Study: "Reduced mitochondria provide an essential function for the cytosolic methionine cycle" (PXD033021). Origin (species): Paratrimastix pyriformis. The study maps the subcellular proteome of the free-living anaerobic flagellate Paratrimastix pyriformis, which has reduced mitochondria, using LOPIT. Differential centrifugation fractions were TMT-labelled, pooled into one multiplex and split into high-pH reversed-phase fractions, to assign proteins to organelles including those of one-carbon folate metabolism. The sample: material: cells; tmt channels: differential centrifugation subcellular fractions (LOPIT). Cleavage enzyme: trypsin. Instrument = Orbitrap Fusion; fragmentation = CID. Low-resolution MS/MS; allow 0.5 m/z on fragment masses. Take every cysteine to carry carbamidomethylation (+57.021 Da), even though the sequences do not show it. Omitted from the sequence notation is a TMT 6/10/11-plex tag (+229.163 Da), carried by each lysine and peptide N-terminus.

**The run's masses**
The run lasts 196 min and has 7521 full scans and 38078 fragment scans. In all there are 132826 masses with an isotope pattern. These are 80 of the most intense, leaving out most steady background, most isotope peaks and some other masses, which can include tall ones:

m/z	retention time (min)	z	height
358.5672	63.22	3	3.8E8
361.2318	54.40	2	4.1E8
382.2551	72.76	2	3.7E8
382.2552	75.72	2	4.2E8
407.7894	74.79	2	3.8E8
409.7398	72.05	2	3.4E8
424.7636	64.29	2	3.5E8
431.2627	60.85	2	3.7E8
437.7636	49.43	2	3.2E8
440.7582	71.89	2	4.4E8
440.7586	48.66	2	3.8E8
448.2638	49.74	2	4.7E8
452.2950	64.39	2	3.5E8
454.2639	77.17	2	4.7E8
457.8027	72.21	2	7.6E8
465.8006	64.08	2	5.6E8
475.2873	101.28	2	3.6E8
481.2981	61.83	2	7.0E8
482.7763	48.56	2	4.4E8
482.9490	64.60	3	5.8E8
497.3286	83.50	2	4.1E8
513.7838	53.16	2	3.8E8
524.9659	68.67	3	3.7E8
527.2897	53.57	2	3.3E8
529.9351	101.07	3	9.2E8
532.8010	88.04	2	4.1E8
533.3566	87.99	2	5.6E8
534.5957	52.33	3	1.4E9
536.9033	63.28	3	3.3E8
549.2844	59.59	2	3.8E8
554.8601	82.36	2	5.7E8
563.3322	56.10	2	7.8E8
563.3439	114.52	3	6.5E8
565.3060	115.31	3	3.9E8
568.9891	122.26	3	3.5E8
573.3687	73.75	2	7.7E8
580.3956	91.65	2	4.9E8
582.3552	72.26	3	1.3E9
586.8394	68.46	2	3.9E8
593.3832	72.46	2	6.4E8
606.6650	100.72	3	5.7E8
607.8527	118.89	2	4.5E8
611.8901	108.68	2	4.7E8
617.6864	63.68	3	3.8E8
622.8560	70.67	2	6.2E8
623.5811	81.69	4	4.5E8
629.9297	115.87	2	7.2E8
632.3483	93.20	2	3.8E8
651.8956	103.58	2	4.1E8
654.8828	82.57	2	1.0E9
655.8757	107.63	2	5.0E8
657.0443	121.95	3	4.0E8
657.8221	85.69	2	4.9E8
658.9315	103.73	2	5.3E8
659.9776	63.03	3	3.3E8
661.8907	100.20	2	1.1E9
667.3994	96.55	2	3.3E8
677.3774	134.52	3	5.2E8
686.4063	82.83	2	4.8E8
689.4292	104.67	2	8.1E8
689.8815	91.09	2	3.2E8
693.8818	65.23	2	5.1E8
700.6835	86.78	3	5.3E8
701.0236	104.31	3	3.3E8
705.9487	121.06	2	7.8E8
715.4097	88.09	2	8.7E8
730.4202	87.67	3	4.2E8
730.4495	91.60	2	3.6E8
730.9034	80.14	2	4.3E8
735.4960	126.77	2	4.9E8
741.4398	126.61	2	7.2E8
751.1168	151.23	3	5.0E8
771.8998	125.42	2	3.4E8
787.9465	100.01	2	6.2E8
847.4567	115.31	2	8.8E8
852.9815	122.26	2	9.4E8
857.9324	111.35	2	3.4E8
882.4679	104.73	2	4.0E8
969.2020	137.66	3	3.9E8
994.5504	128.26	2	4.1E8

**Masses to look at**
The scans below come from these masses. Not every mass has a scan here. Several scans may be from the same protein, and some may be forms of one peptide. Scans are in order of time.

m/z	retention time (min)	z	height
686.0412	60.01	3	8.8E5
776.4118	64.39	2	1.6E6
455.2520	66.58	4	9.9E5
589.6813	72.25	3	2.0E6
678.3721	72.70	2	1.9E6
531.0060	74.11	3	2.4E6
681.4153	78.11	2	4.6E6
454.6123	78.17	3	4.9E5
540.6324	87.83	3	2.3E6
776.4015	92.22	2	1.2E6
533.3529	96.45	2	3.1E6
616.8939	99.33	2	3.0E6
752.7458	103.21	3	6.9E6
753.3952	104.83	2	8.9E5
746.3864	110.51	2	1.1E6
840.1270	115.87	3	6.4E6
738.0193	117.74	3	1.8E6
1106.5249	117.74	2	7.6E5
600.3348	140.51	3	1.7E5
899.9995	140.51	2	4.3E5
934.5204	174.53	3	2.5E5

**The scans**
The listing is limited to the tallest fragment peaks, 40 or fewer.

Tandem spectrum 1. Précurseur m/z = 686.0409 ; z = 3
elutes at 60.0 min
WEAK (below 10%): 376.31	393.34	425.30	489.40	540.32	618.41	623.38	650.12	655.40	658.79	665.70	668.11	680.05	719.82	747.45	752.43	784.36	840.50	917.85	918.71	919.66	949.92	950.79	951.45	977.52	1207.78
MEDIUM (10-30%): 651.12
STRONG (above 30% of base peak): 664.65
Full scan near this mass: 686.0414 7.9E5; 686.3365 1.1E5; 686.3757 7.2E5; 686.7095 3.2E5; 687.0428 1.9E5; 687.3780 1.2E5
Matches: {"M[Oxidation]KDTETEEEIK": "fairly confident, 90%"}
Ion assignments: 376.31: y1+, 425.30: b3++, 618.41: y3+, 655.40: b7++, 747.45: y4+, 784.36: b9++, 977.52: y6+

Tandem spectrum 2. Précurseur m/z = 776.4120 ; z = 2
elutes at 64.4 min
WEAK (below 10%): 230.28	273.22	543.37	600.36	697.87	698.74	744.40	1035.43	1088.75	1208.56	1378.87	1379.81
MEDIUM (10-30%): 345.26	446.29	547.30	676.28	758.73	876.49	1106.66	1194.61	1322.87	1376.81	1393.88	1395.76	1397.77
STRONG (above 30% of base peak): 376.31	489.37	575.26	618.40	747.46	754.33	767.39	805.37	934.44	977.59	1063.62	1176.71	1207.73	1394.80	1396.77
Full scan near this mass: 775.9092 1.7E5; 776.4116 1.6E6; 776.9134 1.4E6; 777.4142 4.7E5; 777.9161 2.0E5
Relative to scan 1, the neutral mass is about 504.29 Da lighter. Recurring here: that scan's y1+, y3+, y4+ and y6+.
Matches: {"DTETEEEIK": "confident, 99%"}
Ion assignments: 345.26: b1+, 376.31: y1+, 446.29: b2+, 489.37: y2+, 547.30: a3+, 575.26: b3+, 600.36: y3-H2O+, 618.40: y3+, 676.28: b4+, 747.46: y4+, 767.39: precursor-H2O++, 805.37: b5+, 876.49: y5+, 934.44: b6+, 977.59: y6+, 1035.43: a7+, 1063.62: b7+, 1088.75: y7-H2O+, 1106.66: y7+, 1176.71: b8+, 1207.73: y8+, 1208.56: y8+ 13C

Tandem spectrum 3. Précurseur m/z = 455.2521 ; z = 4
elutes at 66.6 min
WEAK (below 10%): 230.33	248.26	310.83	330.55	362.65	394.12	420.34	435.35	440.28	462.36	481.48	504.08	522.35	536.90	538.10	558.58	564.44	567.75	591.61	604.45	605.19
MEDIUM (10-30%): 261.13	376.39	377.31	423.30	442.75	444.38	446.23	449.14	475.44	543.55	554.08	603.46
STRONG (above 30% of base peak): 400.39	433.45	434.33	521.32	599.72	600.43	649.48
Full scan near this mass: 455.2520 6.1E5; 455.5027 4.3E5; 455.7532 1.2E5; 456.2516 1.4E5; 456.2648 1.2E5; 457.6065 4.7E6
Matches: {"RREDDIALVSGAMR": "leaning, 80%"}
Ion assignments: 310.83: y6++, 377.31: y3+, 400.39: b8+++, 433.45: b9+++, 434.33: y4+, 435.35: y4+ 13C, 521.32: y5+, 522.35: y5+ 13C, 543.55: b7++, 599.72: b8++, 603.46: y6-NH3+, 649.48: b9++

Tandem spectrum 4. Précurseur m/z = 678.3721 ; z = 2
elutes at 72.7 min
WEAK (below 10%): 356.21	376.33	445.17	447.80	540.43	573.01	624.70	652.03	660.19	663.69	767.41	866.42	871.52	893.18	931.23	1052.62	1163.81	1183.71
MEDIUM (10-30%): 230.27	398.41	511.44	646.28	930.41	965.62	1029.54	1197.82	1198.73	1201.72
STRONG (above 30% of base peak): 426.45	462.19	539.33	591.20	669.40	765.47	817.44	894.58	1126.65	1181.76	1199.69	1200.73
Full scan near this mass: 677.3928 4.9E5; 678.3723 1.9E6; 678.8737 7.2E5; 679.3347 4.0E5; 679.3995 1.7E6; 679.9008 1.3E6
Matches: {"PVLPEEASER": "confident, 99%"}
Ion assignments: 398.41: a2+, 426.45: b2+, 445.17: y4-NH3+, 462.19: y4+, 511.44: a3+, 539.33: b3+, 540.43: b3+ 13C, 591.20: y5+, 669.40: precursor-H2O++, 765.47: b5+, 817.44: y7+, 866.42: a6+, 894.58: b6+, 930.41: y8+, 931.23: y8+ 13C, 965.62: b7+, 1029.54: y9+, 1052.62: b8+, 1163.81: b9-H2O+, 1181.76: b9+

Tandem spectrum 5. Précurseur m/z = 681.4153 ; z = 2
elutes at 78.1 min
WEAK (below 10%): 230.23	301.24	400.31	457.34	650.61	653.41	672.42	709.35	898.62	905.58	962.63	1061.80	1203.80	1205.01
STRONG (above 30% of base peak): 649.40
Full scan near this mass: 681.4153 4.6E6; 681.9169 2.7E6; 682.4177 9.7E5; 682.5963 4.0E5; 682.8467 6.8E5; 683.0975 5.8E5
Matches: {"AVGPVSVM[Oxidation]K": "fairly confident, 90%"}
Ion assignments: 301.24: b1+, 400.31: b2+, 457.34: b3+, 653.41: b5+, 672.42: precursor-H2O++, 905.58: y6+, 962.63: y7+

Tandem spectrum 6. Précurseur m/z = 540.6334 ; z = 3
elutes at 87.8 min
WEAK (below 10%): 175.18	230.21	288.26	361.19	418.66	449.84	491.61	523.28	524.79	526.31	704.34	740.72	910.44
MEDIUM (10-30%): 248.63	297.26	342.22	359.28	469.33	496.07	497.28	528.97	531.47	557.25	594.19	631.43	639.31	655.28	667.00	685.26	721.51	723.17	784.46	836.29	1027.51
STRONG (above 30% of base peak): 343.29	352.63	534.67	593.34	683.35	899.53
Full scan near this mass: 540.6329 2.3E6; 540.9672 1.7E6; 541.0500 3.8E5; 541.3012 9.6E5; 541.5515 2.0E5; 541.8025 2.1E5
Matches: {"IPGWTDQPHALR": "confident, 99%"}
Ion assignments: 175.18: y1+, 248.63: y4++, 288.26: y2+, 297.26: y5++, 342.22: y3-NH3+ or b4++, 343.29: b1+, 359.28: y3+, 361.19: y6++, 418.66: y7++, 469.33: a3+ or y8++, 534.67: precursor-H2O+++, 593.34: y5+, 594.19: y5+ 13C, 631.43: b9++, 639.31: y11++, 667.00: b10++, 683.35: b4+, 704.34: y6-NH3+, 721.51: y6+, 784.46: b5+, 836.29: y7+, 899.53: b6+, 1027.51: b7+

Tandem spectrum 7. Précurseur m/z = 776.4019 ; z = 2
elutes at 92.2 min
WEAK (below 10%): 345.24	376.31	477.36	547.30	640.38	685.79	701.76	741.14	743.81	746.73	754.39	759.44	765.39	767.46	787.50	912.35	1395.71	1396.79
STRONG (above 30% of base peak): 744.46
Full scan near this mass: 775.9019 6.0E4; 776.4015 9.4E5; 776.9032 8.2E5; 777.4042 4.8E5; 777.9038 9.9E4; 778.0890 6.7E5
Matches: {"DM[Oxidation]CIFYTK": "fairly confident, 90%"}
Ion assignments: 345.24: b1+, 376.31: y1+, 477.36: y2+, 640.38: y3+, 765.39: b4+, 767.46: precursor-H2O++

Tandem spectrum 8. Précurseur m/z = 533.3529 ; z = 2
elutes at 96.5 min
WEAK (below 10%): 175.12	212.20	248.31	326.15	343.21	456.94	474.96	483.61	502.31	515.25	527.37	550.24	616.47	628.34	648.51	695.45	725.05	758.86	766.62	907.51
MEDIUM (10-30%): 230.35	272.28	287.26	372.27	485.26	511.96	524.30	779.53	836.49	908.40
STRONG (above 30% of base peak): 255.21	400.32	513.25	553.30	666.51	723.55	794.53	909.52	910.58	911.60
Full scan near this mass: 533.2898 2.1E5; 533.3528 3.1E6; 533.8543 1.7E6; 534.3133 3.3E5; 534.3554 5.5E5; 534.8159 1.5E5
Matches: {"GIIPLAPR": "confident, 99%"}
Ion assignments: 175.12: y1+, 255.21: y2-NH3+, 272.28: y2+, 287.26: b1+, 326.15: y3-NH3+, 343.21: y3+, 372.27: a2+, 400.32: b2+, 485.26: a3+, 513.25: b3+, 524.30: precursor-H2O++, 553.30: y5+, 648.51: y6-H2O+, 666.51: y6+, 695.45: a5+, 723.55: b5+, 766.62: a6+, 779.53: y7+, 794.53: b6+

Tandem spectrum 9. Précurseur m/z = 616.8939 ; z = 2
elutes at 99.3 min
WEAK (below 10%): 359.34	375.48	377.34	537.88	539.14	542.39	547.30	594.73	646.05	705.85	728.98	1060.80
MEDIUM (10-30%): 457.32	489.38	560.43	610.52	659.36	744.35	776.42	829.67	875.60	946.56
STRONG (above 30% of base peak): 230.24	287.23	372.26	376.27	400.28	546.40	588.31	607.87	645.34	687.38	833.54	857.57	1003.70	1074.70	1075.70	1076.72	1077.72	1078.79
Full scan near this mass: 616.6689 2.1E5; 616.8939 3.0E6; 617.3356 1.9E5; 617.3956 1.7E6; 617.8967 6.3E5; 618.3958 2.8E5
Matches: {"GIGMVGLK": "confident, 99%"}
Ion assignments: 287.23: b1+, 359.34: y1-NH3+, 372.26: a2+, 376.27: y1+, 377.34: y1+ 13C, 400.28: b2+, 457.32: b3+, 489.38: y2+, 546.40: y3+, 547.30: y3+ 13C, 560.43: a4+, 588.31: b4+, 607.87: precursor-H2O++, 645.34: y4+, 659.36: a5+, 687.38: b5+, 744.35: b6+, 776.42: y5+, 833.54: y6+, 857.57: b7+, 946.56: y7+

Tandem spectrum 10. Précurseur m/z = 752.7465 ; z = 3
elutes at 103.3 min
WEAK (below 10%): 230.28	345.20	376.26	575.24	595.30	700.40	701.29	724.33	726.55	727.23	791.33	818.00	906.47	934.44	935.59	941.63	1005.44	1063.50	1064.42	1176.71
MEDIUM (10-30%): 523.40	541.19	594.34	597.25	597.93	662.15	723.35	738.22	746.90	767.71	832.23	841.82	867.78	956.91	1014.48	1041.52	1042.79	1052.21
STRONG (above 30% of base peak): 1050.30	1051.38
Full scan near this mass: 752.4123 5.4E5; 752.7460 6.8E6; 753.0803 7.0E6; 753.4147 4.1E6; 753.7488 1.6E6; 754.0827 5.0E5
Relative to scan 2, this peptide measures about 704.41 Da heavier. The peaks in common include scan 2's b1+, b3+, b6+, b7+ and y1+.
Matches: {"DTETEEEIKEAFK": "confident, 99%"}
Ion assignments: 345.20: b1+, 376.26: y1+, 523.40: y2+ or b7-H2O++, 575.24: b3+, 594.34: y3+, 595.30: y3+ 13C, 597.25: y6++, 662.15: y7++, 723.35: y4+, 724.33: y4+ 13C, 726.55: y8++, 746.90: precursor-H2O+++, 767.71: b9++, 832.23: b10++, 841.82: y10++, 867.78: b11++, 906.47: y11++ or a6+, 934.44: b6+, 956.91: y12++, 1063.50: b7+, 1064.42: b7+ 13C

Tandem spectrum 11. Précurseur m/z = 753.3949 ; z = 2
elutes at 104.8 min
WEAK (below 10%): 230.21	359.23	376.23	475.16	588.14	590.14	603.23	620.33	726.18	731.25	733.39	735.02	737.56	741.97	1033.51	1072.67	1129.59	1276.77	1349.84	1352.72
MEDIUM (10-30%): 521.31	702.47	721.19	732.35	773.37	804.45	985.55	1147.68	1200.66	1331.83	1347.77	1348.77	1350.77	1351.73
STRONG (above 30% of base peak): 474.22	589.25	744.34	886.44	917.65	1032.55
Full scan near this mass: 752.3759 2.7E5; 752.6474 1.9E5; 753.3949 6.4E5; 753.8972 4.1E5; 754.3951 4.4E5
Matches: {"EDDIALVSGAMR": "confident, 99%"}
Ion assignments: 359.23: b1+, 474.22: b2+, 475.16: b2+ 13C, 521.31: y5+, 589.25: b3+, 590.14: b3+ 13C, 603.23: y6-NH3+, 620.33: y6+, 702.47: b4+, 733.39: y7+, 744.34: precursor-H2O++, 773.37: b5+, 804.45: y8+, 886.44: b6+, 917.65: y9+, 985.55: b7+, 1032.55: y10+, 1033.51: y10+ 13C, 1072.67: b8+, 1147.68: y11+, 1200.66: b10+, 1331.83: b11+

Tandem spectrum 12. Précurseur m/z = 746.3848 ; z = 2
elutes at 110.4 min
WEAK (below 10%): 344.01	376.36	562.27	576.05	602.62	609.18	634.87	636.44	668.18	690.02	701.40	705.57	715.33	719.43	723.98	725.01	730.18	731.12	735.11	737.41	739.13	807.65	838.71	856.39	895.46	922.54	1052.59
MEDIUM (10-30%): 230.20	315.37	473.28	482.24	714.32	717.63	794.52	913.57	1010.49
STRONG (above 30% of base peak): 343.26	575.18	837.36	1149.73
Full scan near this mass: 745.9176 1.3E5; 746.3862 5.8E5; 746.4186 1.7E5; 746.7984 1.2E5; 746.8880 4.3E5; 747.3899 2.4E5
Matches: {"LPPVMQDCFR": "confident, 99%"}
Ion assignments: 315.37: a1+, 343.26: b1+, 482.24: y3+, 575.18: y9++, 636.44: b4+, 737.41: precursor-H2O++, 856.39: y6+, 895.46: b6+, 1010.49: b7+, 1052.59: y8+, 1149.73: y9+

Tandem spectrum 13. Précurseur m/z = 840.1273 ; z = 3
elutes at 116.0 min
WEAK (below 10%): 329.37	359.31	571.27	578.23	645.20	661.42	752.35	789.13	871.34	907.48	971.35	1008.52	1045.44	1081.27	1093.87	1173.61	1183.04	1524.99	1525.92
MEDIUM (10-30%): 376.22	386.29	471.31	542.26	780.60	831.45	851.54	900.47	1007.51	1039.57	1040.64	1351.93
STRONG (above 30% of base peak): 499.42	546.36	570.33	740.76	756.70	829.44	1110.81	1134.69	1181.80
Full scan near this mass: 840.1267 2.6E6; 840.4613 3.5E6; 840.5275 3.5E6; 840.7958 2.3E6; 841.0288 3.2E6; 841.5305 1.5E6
Matches: {"EAFSLFDKDGDGSITTK": "fairly confident, 90%"}
Ion assignments: 376.22: y1+, 578.23: y3+, 740.76: y10++, 756.70: b9++, 789.13: y11-H2O++, 907.48: b6-NH3+, 1007.51: y8+, 1008.52: y8+ 13C, 1039.57: b7+, 1040.64: b7+ 13C, 1045.44: y15++

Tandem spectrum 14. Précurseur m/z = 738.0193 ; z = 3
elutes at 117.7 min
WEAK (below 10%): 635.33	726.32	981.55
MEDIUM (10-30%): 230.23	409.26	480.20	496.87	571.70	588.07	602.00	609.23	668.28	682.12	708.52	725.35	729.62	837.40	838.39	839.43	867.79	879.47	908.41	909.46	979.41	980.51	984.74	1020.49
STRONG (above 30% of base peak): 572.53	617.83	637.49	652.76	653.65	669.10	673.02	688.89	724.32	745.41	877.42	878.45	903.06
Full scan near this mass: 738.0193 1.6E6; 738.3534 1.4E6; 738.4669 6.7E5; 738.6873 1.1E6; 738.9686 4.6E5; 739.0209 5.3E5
Matches: {"MLCAGDPCVAAIDEAYAR": "confident, 99%"}
Ion assignments: 409.26: y3+, 480.20: y4+, 609.23: y5+, 652.76: b10++, 668.28: y12++, 724.32: y6+, 725.35: y6+ 13C, 837.40: y7+, 877.42: b6+, 908.41: y8+, 979.41: y9+

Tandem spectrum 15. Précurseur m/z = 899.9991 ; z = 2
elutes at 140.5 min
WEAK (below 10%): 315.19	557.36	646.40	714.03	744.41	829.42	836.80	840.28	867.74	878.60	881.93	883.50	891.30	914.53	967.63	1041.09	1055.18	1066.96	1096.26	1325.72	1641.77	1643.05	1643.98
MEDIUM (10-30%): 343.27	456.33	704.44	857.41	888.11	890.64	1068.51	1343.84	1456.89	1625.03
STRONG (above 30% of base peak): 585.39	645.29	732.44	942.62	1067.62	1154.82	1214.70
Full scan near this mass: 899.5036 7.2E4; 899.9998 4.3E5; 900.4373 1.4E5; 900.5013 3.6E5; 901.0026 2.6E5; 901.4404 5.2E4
Matches: {"LIEFPIPDGAVAGDR": "confident, 99%"}
Ion assignments: 315.19: a1+, 343.27: b1+, 456.33: b2+, 557.36: a3+, 585.39: b3+, 645.29: y7+, 646.40: y7+ 13C, 704.44: a4+, 732.44: b4+, 829.42: b5+, 840.28: y9-NH3+, 857.41: y9+, 891.30: precursor-H2O++, 914.53: a6+, 942.62: b6+, 1067.62: y11+, 1068.51: y11+ 13C, 1154.82: b8+, 1214.70: y12+, 1325.72: y13-H2O+, 1343.84: y13+, 1456.89: y14+, 1625.03: b14+

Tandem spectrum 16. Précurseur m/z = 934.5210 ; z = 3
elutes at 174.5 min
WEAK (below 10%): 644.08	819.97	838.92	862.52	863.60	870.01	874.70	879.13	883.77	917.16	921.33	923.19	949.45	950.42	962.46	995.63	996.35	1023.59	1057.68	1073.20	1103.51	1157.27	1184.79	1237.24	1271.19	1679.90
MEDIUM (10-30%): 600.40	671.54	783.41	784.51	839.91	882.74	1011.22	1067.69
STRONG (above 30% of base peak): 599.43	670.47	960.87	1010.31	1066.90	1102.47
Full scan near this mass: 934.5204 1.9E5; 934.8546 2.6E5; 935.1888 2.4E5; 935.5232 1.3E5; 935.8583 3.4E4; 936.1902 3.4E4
Matches: {"GGSNVSMSPQIDYIQLVLAPTLLR": "fairly confident, 90%"}
Ion assignments: 599.43: y5+, 600.40: y5+ 13C, 670.47: y6+, 671.54: y6+ 13C, 783.41: y7+ or b13++, 839.91: b14++, 862.52: b7+, 882.74: y8+, 883.77: y8+ 13C, 949.45: b8+, 960.87: b16++, 995.63: y9+, 1010.31: b17++, 1057.68: b18-H2O++, 1066.90: b18++, 1102.47: b19++

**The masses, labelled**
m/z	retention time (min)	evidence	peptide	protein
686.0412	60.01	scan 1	M[Oxidation]KDTETEEEIK	Calmodulin-related protein (A0ABQ8UM40)
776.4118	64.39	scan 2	DTETEEEIK	Calmodulin-related protein (A0ABQ8UM40)
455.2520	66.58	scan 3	RREDDIALVSGAMR (uncertain)	Xanthine dehydrogenase (A0ABQ8USU5), if the peptide is right
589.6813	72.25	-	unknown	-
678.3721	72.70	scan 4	PVLPEEASER	Uncharacterized protein (A0ABQ8UPI9)
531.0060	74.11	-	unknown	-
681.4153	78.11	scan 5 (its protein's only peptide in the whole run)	AVGPVSVM[Oxidation]K	Oligosaccharyl transferase complex (A0ABQ8UNB0) (rests on one peptide)
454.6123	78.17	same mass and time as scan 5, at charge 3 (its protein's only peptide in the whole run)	AVGPVSVM[Oxidation]K	Oligosaccharyl transferase complex (A0ABQ8UNB0) (rests on one peptide)
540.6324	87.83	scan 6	IPGWTDQPHALR	Xanthine dehydrogenase (A0ABQ8USU5)
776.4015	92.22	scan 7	DM[Oxidation]CIFYTK	START domain-containing protein (A0ABQ8U3T0)
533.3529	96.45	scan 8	GIIPLAPR	Uncharacterized protein (A0ABQ8UPI9)
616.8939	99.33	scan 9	GIGMVGLK	Xanthine dehydrogenase (A0ABQ8USU5)
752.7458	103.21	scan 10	DTETEEEIKEAFK	Calmodulin-related protein (A0ABQ8UM40)
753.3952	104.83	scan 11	EDDIALVSGAMR	Xanthine dehydrogenase (A0ABQ8USU5)
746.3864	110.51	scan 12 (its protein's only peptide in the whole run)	LPPVMQDCFR	histidine kinase (A0ABQ8UBC0) (rests on one peptide)
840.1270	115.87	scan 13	EAFSLFDKDGDGSITTK	Calmodulin-related protein (A0ABQ8UM40)
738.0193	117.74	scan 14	MLCAGDPCVAAIDEAYAR	Xanthine dehydrogenase (A0ABQ8USU5)
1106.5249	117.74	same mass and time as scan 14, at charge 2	MLCAGDPCVAAIDEAYAR	Xanthine dehydrogenase (A0ABQ8USU5)
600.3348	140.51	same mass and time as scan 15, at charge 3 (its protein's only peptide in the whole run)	LIEFPIPDGAVAGDR	Tyrosine-protein phosphatase domain-containing protein (A0ABQ8USV6) (rests on one peptide)
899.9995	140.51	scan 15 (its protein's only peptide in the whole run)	LIEFPIPDGAVAGDR	Tyrosine-protein phosphatase domain-containing protein (A0ABQ8USV6) (rests on one peptide)
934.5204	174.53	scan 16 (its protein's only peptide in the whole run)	GGSNVSMSPQIDYIQLVLAPTLLR	RNA 3'-terminal-phosphate cyclase (ATP) (A0ABQ8UYE8) (rests on one peptide)

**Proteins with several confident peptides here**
- Scans 1, 2, 10 and 13: 4 peptides of Calmodulin-related protein (PAPYR_3630, A0ABQ8UM40). These scans cover residues 1404-1420 and 1466-1480 of its 1550 residues.
- Scans 4 and 8: 2 peptides of Uncharacterized protein (PAPYR_3386, A0ABQ8UPI9). These scans cover residues 81-88 and 268-277 of its 334 residues.
- Scans 6, 9, 11 and 14: 4 peptides of Xanthine dehydrogenase (PAPYR_3035, A0ABQ8USU5). These scans cover residues 431-442, 1000-1007, 1312-1323 and 1387-1404 of its 1432 residues. Scan 3 may belong here too.